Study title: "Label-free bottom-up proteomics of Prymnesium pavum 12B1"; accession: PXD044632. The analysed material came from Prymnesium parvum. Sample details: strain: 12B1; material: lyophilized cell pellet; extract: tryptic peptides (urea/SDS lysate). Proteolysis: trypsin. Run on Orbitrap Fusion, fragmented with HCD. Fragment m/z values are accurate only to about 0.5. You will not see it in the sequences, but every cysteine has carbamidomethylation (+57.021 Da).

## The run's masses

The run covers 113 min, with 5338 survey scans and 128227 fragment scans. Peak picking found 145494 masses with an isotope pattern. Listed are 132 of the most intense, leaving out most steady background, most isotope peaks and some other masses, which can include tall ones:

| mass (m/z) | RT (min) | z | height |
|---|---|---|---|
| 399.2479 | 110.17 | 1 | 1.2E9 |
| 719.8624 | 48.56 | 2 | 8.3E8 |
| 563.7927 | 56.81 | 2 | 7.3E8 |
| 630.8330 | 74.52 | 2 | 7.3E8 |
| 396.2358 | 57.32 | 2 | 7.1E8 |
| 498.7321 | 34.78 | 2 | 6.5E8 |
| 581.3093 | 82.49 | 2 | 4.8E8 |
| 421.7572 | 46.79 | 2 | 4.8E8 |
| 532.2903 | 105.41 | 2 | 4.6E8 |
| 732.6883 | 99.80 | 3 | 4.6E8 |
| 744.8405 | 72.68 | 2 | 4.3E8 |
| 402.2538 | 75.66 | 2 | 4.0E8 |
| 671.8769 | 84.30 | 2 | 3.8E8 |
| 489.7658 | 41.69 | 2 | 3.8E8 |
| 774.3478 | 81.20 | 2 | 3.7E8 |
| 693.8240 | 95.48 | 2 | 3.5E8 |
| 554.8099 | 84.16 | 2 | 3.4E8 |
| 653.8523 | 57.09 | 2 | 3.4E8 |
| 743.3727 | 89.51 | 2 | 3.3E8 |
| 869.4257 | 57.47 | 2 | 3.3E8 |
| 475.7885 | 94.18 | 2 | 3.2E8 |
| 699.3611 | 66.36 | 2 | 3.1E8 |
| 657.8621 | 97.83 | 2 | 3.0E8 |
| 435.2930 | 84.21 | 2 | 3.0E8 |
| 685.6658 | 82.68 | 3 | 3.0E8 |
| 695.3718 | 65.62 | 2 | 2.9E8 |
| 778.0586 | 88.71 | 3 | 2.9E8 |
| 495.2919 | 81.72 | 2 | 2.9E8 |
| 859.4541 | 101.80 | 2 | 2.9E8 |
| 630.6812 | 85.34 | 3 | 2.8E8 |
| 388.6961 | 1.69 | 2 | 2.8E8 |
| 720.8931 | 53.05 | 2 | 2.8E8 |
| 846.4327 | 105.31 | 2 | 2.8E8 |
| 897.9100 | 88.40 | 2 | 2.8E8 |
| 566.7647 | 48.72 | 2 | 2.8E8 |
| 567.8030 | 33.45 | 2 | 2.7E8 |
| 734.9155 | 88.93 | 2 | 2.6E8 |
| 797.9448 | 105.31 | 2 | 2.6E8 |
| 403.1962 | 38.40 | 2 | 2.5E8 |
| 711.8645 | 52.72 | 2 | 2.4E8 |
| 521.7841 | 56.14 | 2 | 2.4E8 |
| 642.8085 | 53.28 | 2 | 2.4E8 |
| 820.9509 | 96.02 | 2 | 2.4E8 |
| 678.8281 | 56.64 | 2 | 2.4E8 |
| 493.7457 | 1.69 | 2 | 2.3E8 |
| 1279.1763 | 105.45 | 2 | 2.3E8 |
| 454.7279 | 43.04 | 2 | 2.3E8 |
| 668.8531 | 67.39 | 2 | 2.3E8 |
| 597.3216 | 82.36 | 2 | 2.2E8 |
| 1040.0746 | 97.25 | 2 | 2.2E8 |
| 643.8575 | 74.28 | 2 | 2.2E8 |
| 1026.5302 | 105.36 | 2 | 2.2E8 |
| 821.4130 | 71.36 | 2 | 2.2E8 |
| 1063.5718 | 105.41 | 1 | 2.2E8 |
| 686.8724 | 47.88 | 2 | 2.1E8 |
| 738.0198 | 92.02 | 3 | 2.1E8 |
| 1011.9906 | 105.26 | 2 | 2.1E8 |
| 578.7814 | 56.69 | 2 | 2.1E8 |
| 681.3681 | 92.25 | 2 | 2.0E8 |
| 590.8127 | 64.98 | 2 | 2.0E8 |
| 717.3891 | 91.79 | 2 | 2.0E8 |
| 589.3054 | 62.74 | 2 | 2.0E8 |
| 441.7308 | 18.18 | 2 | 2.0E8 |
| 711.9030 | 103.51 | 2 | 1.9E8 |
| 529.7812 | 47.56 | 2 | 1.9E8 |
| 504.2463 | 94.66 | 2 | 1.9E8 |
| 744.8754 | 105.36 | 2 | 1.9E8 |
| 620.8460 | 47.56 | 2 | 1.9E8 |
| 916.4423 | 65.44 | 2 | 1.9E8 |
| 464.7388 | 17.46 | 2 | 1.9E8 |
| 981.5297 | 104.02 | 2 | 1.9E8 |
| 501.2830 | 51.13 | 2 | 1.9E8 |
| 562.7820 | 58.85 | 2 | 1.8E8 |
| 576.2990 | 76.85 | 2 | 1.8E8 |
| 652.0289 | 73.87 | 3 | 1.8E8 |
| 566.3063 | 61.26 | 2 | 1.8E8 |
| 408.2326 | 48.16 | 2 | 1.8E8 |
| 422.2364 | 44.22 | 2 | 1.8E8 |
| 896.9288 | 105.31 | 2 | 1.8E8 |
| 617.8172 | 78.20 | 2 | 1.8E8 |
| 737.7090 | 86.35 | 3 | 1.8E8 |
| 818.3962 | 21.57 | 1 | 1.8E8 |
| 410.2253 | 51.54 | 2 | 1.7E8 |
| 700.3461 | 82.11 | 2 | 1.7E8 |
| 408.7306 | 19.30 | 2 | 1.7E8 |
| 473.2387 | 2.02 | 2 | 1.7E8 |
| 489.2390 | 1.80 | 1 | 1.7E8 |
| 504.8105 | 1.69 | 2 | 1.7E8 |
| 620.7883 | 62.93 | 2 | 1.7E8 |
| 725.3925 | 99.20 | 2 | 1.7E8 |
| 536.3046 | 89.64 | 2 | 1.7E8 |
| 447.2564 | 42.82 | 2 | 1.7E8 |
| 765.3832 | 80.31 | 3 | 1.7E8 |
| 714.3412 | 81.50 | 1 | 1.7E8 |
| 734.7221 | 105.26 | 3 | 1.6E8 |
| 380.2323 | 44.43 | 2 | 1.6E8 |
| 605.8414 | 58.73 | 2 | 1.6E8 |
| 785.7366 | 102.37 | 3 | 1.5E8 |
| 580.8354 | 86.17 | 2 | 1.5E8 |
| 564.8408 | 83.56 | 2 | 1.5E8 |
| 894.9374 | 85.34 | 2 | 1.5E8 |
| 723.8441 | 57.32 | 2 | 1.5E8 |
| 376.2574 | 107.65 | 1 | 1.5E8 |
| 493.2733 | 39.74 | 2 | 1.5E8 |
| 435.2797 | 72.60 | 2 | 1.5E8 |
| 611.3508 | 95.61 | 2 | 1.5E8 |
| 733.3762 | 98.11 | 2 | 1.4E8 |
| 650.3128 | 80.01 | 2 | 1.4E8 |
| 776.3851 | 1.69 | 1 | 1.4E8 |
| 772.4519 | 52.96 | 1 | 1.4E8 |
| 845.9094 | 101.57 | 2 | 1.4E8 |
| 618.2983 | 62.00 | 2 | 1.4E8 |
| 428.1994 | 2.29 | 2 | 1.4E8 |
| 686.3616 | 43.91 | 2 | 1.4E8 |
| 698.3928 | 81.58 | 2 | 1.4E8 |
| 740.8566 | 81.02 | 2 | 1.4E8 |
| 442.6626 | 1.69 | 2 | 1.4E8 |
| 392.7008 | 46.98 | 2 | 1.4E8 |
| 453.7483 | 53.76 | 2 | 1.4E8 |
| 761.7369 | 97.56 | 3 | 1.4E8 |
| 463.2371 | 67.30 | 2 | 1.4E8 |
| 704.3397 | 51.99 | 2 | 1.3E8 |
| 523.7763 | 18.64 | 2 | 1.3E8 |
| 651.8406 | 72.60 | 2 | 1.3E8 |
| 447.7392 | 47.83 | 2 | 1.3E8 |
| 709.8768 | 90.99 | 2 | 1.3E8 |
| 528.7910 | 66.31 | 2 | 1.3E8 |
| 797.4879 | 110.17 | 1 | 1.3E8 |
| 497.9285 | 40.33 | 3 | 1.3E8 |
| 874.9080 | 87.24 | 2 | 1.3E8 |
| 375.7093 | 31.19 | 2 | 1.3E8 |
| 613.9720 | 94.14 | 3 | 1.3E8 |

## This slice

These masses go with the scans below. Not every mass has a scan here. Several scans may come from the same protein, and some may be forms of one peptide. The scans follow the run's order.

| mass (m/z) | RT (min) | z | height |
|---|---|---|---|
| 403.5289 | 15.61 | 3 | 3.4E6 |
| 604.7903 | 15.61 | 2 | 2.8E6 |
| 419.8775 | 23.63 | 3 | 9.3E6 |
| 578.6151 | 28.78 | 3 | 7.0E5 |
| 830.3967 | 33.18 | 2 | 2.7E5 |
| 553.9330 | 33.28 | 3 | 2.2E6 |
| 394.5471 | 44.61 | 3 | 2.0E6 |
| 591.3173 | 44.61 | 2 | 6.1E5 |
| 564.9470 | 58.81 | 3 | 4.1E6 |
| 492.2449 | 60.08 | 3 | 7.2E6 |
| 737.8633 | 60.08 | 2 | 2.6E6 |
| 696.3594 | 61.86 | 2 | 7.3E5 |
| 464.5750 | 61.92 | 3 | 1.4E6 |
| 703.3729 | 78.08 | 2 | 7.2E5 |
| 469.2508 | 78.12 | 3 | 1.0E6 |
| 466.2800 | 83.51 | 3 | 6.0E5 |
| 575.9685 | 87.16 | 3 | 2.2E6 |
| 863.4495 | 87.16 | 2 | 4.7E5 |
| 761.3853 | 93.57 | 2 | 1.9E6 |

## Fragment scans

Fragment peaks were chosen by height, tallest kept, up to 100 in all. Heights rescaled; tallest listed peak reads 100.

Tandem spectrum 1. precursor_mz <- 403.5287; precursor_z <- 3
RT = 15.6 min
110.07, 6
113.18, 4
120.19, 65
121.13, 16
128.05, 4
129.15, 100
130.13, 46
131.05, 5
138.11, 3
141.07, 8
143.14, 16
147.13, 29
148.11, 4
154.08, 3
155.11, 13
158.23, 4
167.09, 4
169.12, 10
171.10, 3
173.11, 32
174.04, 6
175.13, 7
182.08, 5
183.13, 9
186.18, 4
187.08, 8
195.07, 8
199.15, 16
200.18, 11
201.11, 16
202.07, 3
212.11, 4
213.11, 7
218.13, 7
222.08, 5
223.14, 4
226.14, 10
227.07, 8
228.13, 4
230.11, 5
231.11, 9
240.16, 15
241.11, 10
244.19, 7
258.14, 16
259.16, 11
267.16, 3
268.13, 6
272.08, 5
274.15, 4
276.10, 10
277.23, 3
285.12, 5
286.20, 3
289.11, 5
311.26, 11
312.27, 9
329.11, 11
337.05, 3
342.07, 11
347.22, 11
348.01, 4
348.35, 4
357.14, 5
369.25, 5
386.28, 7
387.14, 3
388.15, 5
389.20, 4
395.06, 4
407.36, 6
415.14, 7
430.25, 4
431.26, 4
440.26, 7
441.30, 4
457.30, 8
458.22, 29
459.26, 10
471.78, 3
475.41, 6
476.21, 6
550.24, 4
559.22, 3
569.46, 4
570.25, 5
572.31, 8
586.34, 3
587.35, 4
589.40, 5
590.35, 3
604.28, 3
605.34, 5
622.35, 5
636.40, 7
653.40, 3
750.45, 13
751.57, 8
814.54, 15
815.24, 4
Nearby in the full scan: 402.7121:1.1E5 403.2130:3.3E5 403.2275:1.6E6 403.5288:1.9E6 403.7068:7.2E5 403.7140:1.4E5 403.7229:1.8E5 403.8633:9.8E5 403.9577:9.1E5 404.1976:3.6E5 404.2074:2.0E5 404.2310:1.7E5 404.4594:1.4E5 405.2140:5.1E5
What each peak is:
147.13: y(1) +K
276.10: y(2) +E
347.22: y(3) +A
604.28: y(5) +EQ
329.11: b(3) +AKE
605.34: b(5) +EF
129.15: y(1)-H2O
258.14: y(2)-H2O
183.13: b(2)-NH3
311.26: b(3)-H2O
440.26: b(4)-H2O
120.19: immonium F
ID: AKEEFEQAEK, probability 0.99
Source protein: Methyl-accepting transducer domain-containing protein (AB1Y20_013149, A0AB34IMR1)

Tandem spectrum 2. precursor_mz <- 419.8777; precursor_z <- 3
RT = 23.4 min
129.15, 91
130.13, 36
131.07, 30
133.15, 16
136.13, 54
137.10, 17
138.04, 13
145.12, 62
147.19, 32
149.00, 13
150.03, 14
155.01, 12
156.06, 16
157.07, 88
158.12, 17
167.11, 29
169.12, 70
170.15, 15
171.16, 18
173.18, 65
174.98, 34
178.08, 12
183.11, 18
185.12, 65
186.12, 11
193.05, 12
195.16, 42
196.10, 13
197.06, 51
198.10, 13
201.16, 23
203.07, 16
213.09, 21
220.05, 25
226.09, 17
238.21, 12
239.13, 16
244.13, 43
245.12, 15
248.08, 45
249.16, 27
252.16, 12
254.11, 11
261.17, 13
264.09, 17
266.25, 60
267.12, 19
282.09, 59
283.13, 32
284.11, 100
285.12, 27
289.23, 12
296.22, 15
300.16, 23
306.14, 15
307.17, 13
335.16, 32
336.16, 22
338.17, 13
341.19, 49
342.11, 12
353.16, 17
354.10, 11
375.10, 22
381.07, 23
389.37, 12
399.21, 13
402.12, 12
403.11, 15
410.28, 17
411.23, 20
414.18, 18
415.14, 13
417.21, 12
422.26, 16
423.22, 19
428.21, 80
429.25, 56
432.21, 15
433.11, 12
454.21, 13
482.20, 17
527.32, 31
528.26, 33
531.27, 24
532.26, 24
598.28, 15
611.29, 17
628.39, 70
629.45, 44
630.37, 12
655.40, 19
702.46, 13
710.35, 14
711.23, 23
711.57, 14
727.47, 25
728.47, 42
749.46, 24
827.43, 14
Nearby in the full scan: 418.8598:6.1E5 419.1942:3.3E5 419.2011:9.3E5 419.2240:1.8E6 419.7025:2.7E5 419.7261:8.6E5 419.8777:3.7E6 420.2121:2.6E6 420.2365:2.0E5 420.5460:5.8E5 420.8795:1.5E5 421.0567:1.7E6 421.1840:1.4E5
What each peak is:
147.19: y(1) +K
284.11: y(2) +H
341.19: y(3) +G
428.21: y(4) +S
527.32: y(5) +V
628.39: y(6) +T
727.47: y(7) +V
248.08: b(2) +SC
335.16: b(3) +S
432.21: b(4) +P
531.27: b(5) +V
129.15: y(1)-H2O
411.23: y(4)-NH3
220.05: a(2)
ID: SCSPVVTVSGHK, probability 0.99
Source protein: Uncharacterized protein (AB1Y20_019565, A0AB34JW85)

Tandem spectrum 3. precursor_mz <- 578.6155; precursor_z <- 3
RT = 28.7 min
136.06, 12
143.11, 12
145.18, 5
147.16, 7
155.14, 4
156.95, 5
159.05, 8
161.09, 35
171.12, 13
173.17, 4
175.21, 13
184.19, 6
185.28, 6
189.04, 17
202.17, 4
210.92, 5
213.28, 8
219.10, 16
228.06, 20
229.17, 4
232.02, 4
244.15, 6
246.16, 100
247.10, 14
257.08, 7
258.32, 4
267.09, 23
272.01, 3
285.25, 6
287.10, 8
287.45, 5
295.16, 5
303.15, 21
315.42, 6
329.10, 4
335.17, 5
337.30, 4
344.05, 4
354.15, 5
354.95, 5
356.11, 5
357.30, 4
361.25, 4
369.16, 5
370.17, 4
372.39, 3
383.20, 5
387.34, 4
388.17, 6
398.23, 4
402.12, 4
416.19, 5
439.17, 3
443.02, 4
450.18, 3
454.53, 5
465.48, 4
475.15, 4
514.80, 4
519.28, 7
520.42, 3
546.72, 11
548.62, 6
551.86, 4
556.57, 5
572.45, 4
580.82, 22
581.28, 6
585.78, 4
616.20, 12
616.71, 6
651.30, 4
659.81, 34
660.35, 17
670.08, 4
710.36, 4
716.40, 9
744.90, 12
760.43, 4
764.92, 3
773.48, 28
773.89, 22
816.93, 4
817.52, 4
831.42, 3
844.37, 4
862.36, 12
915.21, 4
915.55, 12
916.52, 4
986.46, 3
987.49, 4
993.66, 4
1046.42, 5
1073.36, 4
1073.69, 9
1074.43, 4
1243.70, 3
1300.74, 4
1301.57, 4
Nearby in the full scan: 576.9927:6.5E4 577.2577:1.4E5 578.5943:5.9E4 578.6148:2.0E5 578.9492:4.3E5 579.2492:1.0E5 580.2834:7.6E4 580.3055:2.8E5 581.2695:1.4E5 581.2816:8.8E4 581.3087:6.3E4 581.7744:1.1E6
What each peak is:
175.21: y(1) +R
361.25: y(3) +DA
580.82: y(11)^2
616.20: y(12)^2 +A
659.81: y(13)^2 +S
716.40: y(14)^2 +L
773.48: y(16)^2 +GG
816.93: y(17)^2 +S
189.04: b(2) +TS
303.15: b(4) +GG
416.19: b(5) +L
171.12: b(2)-H2O
398.23: b(5)-H2O
161.09: a(2)
228.06: b(3)-H2O or y(2)-H2O
246.16: y(2) or b(3)
744.90: y(15)^2 or b(16)^2
ID: TSGGLSAPSSSSTRPDAR, probability 0.99
Source protein: PDZ domain-containing protein (AB1Y20_015345, A0AB34JXF9)

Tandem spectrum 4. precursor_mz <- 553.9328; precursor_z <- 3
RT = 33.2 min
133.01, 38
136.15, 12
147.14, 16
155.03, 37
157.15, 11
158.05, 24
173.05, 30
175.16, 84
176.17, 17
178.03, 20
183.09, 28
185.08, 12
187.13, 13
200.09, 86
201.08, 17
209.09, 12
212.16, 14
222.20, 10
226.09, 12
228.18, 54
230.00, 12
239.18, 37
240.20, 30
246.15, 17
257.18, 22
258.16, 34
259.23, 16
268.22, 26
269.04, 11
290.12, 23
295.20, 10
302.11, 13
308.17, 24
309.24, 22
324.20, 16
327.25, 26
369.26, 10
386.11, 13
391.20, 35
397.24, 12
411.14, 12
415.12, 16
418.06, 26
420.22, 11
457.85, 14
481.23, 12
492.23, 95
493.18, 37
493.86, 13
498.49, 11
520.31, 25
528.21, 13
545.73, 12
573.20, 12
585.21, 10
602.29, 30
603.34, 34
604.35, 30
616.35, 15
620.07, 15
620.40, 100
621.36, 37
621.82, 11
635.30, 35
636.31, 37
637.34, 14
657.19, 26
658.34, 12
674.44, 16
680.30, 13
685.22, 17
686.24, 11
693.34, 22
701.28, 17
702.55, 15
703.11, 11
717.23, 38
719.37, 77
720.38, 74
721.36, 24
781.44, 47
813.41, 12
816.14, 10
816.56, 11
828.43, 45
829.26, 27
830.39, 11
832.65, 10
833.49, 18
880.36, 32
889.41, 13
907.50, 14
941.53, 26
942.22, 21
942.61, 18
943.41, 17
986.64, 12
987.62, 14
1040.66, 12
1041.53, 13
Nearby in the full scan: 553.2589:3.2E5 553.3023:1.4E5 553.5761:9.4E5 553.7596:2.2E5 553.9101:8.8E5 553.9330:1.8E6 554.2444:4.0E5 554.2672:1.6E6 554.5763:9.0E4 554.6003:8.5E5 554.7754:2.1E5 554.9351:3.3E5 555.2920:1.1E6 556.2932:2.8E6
What each peak is:
175.16: y(1) +R
290.12: y(2) +D
391.20: y(3) +T
492.23: y(4) +T
620.40: y(5) +Q
719.37: y(6) +V
889.41: y(8) +GL
986.64: y(9) +P
493.86: y(9)^2
702.55: y(12)^2 +PCC
257.18: b(2) +KQ
828.43: b(7)
941.53: b(8) +L
635.30: b(11)^2 +VQT
157.15: y(1)-H2O
239.18: b(2)-H2O
493.18: y(4) 13C
621.36: y(5) 13C
829.26: b(7) 13C
ID: KQPCCPGLVQTTDR, probability 0.99
Source protein: GH16 domain-containing protein (AB1Y20_003071, A0AB34JCJ9)

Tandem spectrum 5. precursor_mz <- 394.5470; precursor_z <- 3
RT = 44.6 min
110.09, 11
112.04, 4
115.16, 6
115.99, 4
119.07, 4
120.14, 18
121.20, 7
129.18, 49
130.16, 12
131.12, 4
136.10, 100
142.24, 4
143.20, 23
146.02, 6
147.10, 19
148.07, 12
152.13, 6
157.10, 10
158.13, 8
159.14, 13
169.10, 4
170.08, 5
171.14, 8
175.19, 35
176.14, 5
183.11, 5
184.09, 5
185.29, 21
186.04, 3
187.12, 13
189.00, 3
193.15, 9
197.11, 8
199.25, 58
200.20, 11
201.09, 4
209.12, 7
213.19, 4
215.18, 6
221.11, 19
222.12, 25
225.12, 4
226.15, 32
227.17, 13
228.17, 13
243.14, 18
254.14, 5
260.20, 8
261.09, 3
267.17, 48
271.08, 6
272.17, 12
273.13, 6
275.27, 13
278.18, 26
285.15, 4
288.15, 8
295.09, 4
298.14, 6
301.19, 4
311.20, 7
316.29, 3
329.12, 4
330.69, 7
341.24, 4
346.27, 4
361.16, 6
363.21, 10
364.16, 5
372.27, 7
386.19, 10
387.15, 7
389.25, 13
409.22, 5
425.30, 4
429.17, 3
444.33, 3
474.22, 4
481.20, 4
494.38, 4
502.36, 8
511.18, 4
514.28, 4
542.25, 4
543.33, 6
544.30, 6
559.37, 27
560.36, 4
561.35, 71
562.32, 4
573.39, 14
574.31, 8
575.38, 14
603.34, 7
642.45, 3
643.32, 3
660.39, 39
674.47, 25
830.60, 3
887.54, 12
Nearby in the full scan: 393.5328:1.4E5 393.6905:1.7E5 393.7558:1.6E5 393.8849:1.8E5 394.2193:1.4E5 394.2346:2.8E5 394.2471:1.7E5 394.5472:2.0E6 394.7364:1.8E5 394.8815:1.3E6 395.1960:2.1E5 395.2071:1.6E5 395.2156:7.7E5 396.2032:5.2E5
What each peak is:
147.10: y(1) +K
275.27: y(2) +K
389.25: y(3) +N
502.36: y(4) +L
559.37: y(5) +G
660.39: y(6) +T
330.69: y(6)^2
221.11: y(6)^3
830.60: y(8) +GL
887.54: y(9) +G
444.33: y(9)^2
295.09: b(2) +MY
409.22: b(4) +GG
129.18: y(1)-H2O
372.27: y(3)-NH3
267.17: a(2)
136.10: immonium Y
560.36: y(5) 13C
ID: MYGGLTGLNKK, probability 0.99
Source protein: phosphoglycerate mutase (2,3-diphosphoglycerate-dependent) (AB1Y20_011002, A0AB34IMS7)

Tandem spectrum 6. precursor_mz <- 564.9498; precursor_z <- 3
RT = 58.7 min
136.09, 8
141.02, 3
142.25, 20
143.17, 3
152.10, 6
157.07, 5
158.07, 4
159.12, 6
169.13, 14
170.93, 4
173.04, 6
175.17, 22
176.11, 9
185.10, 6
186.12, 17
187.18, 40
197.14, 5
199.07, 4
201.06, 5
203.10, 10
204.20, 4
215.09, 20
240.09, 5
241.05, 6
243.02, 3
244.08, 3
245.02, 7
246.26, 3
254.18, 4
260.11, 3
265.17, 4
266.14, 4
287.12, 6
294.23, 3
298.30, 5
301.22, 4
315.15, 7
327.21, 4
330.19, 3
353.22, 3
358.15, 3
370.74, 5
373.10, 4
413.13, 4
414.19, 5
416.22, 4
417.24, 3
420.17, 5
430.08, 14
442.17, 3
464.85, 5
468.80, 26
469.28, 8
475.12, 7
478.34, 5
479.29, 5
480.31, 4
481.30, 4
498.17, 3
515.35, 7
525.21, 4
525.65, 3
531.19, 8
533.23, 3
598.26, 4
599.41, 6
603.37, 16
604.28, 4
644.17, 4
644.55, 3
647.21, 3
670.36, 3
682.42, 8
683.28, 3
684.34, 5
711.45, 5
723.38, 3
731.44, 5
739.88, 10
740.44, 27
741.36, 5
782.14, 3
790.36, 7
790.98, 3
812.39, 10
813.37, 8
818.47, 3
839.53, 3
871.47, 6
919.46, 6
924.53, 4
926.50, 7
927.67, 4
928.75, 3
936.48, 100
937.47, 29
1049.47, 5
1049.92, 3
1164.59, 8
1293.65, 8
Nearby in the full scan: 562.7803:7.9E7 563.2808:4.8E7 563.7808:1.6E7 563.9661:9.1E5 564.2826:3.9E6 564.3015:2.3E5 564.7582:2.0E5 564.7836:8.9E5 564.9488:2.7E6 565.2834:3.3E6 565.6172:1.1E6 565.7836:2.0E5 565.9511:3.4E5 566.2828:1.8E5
What each peak is:
175.17: y(1) +R
603.37: y(4) +QNW
740.44: y(5) +H
839.53: y(6) +V
936.48: y(7) +P
1164.59: y(9) +DI
1293.65: y(10) +E
711.45: y(11)^2 +Q
739.88: y(12)^2 +G
790.36: y(13)^2 +T
215.09: b(2) +IT
157.07: y(1)-H2O
723.38: y(5)-NH3
197.14: b(2)-H2O
254.18: b(3)-H2O
187.18: a(2)
159.12: immonium W
604.28: y(4) 13C
741.36: y(5) 13C
937.47: y(7) 13C
ID: ITGQEDIPVHQNWR, probability 0.99
Source protein: phosphoglycerate mutase (2,3-diphosphoglycerate-dependent) (AB1Y20_011002, A0AB34IMS7)

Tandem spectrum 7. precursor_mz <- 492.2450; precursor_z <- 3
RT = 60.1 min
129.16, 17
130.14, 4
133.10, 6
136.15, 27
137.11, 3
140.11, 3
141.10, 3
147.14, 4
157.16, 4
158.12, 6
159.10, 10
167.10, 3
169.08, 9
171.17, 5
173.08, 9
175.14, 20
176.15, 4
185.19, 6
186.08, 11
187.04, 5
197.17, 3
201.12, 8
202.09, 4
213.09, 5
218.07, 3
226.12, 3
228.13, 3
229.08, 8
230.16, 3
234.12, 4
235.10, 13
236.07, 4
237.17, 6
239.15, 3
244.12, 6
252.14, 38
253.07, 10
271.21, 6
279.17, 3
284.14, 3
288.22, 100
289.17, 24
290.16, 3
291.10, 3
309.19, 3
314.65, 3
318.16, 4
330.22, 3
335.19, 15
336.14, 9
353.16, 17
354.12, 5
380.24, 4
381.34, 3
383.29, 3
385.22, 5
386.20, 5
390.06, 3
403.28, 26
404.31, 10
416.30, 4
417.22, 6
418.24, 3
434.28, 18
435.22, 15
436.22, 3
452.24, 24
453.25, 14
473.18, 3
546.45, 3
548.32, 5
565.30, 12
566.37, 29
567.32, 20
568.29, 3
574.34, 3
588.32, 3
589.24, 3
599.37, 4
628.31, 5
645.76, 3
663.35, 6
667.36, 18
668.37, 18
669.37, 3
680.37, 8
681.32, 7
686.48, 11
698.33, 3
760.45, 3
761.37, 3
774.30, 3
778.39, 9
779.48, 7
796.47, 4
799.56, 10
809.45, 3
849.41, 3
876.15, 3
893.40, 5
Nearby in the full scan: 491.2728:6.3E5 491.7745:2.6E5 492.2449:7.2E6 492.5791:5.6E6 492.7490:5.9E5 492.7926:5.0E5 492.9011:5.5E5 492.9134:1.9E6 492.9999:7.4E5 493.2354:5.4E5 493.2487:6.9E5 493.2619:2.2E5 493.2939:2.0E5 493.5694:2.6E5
What each peak is:
175.14: y(1) +R
288.22: y(2) +L
403.28: y(3) +D
566.37: y(4) +Y
667.36: y(5) +T
252.14: b(2) +NH
353.16: b(3) +T
452.24: b(4) +V
565.30: b(5) +L
680.37: b(6) +D
157.16: y(1)-H2O
385.22: y(3)-H2O
778.39: y(6)-NH3
234.12: b(2)-H2O
235.10: b(2)-NH3
335.19: b(3)-H2O
434.28: b(4)-H2O
136.15: immonium Y
354.12: b(3) 13C
404.31: y(3) 13C
ID: NHTVLDQTYDLR, probability 0.99
Source protein: glutathione transferase (AB1Y20_009985, A0AB34K642)

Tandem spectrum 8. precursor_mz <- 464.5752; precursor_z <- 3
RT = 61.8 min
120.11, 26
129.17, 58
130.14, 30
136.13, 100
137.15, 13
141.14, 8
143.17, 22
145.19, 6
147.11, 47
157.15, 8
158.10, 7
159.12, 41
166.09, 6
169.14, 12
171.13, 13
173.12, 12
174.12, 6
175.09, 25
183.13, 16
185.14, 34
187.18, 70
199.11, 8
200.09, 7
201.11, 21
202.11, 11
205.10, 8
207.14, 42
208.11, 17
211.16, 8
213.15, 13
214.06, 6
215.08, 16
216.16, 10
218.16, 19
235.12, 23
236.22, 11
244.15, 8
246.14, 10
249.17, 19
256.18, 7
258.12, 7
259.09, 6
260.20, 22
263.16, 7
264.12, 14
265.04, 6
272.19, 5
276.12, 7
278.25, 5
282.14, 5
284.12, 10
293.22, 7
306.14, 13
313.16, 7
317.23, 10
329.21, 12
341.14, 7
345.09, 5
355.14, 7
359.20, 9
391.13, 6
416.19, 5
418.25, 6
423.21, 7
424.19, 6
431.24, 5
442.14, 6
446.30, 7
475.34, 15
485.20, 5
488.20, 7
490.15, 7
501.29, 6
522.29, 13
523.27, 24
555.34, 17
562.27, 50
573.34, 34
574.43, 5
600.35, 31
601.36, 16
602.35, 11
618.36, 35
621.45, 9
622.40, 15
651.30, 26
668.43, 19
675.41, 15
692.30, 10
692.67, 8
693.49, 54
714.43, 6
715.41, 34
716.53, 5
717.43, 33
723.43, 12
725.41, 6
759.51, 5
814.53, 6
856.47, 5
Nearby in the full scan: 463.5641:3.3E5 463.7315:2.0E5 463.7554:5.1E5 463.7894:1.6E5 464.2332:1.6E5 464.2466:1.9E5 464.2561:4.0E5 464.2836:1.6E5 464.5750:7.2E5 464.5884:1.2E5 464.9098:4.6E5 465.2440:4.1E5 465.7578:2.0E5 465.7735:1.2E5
What each peak is:
147.11: y(1) +K
218.16: y(2) +A
418.25: y(4) +AE
475.34: y(5) +G
562.27: y(6) +S
675.41: y(7) +L
618.36: b(5)
717.43: b(6) +V
359.20: b(6)^2
523.27: b(10)^2
129.17: y(1)-H2O
201.11: y(2)-NH3
329.21: y(3)-H2O or y(7)-H2O^2
ID: KCITDVLSGAEAK, probability 0.99
Source protein: Ribosomal protein (AB1Y20_002405, A0AB34J902)

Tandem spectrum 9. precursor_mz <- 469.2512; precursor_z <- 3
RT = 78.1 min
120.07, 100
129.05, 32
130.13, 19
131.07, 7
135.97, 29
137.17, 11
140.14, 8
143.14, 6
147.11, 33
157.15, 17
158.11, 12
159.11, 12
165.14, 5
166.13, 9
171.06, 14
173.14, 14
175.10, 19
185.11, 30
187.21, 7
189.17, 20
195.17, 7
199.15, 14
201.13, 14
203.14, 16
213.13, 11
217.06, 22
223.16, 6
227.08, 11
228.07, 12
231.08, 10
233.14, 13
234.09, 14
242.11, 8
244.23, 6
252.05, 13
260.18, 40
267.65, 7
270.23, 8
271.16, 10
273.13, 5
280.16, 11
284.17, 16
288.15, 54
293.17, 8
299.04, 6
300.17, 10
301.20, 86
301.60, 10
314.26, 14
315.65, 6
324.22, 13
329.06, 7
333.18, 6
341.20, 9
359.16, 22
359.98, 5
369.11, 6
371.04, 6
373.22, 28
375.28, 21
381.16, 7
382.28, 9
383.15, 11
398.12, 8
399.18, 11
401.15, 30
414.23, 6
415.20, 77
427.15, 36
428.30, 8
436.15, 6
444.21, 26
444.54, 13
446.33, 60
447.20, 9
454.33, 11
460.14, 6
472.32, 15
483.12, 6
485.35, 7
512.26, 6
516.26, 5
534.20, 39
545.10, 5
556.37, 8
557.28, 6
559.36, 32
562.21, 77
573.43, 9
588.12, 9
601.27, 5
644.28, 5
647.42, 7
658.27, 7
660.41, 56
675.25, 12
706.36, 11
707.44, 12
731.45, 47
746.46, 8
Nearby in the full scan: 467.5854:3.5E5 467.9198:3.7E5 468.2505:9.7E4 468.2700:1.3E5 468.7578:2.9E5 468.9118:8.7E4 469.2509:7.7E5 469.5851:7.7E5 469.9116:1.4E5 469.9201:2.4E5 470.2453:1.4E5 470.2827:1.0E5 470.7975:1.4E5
What each peak is:
147.11: y(1) +K
260.18: y(2) +I
373.22: y(3) +L
573.43: y(5) +EA
660.41: y(6) +S
731.45: y(7) +A
301.20: b(2) +YH
415.20: b(3) +N
562.21: b(4) +F
675.25: b(5) +L
746.46: b(6) +A
129.05: y(1)-H2O
556.37: y(5)-NH3
398.12: b(3)-NH3
658.27: b(5)-NH3
273.13: a(2)
120.07: immonium F
ID: YHNFLASEALIK, probability 0.99
Source protein: Ribosomal protein (AB1Y20_002405, A0AB34J902)

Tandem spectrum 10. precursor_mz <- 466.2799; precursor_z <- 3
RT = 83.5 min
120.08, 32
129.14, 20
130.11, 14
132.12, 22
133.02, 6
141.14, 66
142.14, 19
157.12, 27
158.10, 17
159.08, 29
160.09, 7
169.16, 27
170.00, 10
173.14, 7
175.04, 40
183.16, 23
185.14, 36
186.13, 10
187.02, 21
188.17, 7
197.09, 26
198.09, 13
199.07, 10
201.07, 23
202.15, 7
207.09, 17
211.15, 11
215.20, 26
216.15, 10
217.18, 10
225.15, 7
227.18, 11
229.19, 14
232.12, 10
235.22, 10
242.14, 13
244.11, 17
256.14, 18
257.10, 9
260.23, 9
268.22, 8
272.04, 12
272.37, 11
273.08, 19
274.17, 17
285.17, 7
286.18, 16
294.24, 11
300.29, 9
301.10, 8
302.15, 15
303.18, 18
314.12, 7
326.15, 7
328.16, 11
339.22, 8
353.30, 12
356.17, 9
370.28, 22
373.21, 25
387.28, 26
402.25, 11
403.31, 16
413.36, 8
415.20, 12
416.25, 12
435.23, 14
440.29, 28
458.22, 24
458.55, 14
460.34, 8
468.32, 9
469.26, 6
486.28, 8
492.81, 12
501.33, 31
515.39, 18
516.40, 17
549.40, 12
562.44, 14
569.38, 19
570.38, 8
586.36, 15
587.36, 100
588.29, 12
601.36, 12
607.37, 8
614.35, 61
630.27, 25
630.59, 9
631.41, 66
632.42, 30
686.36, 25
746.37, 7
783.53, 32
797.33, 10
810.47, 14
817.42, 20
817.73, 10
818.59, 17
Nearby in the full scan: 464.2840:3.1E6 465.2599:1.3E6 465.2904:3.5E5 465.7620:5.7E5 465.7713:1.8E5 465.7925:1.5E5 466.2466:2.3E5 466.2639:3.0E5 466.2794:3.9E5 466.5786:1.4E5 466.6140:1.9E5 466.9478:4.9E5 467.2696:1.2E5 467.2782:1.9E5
What each peak is:
175.04: y(1) +R
274.17: y(2) +V
387.28: y(3) +I
458.22: y(4) +A
587.36: y(5) +E
686.36: y(6) +V
783.53: y(7) +P
242.14: b(2) +KL
370.28: b(3) +Q
501.33: b(4) +M
614.35: b(5) +L
810.47: b(7) +PV
562.44: b(10)^2 +EAI
157.12: y(1)-H2O
256.14: y(2)-H2O
225.15: b(2)-NH3
569.38: y(5)-H2O or y(10)-H2O^2
588.29: y(5) 13C
ID: KLQMLPVEAIVR, probability 0.99
Source protein: phosphoribosylaminoimidazolesuccinocarboxamide synthase (AB1Y20_008033, A0AB34ITM0)

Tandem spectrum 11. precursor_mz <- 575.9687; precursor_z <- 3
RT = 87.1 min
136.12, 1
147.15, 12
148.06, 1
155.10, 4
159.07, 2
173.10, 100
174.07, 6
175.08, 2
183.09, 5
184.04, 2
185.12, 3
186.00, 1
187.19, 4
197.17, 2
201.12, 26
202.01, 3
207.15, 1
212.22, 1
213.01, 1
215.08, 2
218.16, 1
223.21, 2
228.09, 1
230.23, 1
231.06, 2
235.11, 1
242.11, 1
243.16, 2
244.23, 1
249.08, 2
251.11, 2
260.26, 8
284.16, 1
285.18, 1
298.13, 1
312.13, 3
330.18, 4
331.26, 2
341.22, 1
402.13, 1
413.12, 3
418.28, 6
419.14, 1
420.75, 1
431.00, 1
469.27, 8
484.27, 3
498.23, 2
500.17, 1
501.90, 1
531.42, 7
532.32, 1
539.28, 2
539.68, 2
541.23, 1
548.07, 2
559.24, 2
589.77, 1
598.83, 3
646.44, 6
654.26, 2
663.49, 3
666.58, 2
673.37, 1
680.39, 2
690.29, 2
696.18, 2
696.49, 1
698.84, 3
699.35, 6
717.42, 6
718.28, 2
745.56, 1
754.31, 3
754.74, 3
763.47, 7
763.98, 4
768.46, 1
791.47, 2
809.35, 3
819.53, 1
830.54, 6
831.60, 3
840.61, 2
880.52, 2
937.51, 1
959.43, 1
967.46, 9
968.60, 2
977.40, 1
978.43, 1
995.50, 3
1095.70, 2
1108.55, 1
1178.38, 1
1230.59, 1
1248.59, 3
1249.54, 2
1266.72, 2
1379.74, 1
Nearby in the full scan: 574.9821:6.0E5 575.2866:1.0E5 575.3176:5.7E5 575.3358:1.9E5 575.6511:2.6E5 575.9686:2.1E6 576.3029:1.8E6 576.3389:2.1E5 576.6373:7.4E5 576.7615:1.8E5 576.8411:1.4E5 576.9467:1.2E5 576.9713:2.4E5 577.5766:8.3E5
What each peak is:
147.15: y(1) +K
260.26: y(2) +L
418.28: y(4) +SA
531.42: y(5) +L
646.44: y(6) +D
717.42: y(7) +A
830.54: y(8) +L
967.46: y(9) +H
484.27: y(9)^2
663.49: y(12)^2 +ETQ
763.47: y(14)^2 +EA
201.12: b(2) +SL
330.18: b(3) +E
243.16: y(2)-NH3
183.09: b(2)-H2O
312.13: b(3)-H2O
173.10: a(2)
419.14: y(4) 13C
532.32: y(5) 13C
718.28: y(7) 13C
831.60: y(8) 13C
968.60: y(9) 13C
ID: SLEAETQHLADLSALK, probability 0.99
Source protein: ACB domain-containing protein (AB1Y20_017153, A0AB34IBQ0)

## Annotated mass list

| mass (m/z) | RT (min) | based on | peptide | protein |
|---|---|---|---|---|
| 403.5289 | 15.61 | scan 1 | AKEEFEQAEK | Methyl-accepting transducer domain-containing protein (A0AB34IMR1) |
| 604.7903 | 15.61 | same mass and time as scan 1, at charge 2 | AKEEFEQAEK | Methyl-accepting transducer domain-containing protein (A0AB34IMR1) |
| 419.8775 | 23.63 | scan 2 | SCSPVVTVSGHK | Uncharacterized protein (A0AB34JW85) |
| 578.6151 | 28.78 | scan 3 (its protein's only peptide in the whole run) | TSGGLSAPSSSSTRPDAR | PDZ domain-containing protein (A0AB34JXF9) (rests on one peptide) |
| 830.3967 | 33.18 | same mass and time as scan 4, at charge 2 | KQPCCPGLVQTTDR | GH16 domain-containing protein (A0AB34JCJ9) |
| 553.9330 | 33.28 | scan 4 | KQPCCPGLVQTTDR | GH16 domain-containing protein (A0AB34JCJ9) |
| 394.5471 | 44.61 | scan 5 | MYGGLTGLNKK | phosphoglycerate mutase (2,3-diphosphoglycerate-dependent) (A0AB34IMS7) |
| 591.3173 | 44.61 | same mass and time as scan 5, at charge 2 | MYGGLTGLNKK | phosphoglycerate mutase (2,3-diphosphoglycerate-dependent) (A0AB34IMS7) |
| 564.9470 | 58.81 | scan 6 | ITGQEDIPVHQNWR | phosphoglycerate mutase (2,3-diphosphoglycerate-dependent) (A0AB34IMS7) |
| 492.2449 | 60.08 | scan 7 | NHTVLDQTYDLR | glutathione transferase (A0AB34K642) |
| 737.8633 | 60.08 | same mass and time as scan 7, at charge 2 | NHTVLDQTYDLR | glutathione transferase (A0AB34K642) |
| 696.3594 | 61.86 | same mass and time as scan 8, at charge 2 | KCITDVLSGAEAK | Ribosomal protein (A0AB34J902) |
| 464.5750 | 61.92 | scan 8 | KCITDVLSGAEAK | Ribosomal protein (A0AB34J902) |
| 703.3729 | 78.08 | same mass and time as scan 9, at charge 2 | YHNFLASEALIK | Ribosomal protein (A0AB34J902) |
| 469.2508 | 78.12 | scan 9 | YHNFLASEALIK | Ribosomal protein (A0AB34J902) |
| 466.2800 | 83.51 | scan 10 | KLQMLPVEAIVR | phosphoribosylaminoimidazolesuccinocarboxamide synthase (A0AB34ITM0) |
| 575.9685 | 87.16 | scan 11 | SLEAETQHLADLSALK | ACB domain-containing protein (A0AB34IBQ0) |
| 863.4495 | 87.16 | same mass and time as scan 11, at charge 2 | SLEAETQHLADLSALK | ACB domain-containing protein (A0AB34IBQ0) |
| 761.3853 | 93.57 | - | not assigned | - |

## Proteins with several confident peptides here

- Scans 5 and 6: 2 peptides of phosphoglycerate mutase (2,3-diphosphoglycerate-dependent) (AB1Y20_011002, A0AB34IMS7). These scans cover residues 109-122 and 127-137 of its 302 residues.
- Scans 8 and 9: 2 peptides of Ribosomal protein (AB1Y20_002405, A0AB34J902). These scans cover residues 11-23 and 106-117 of its 216 residues.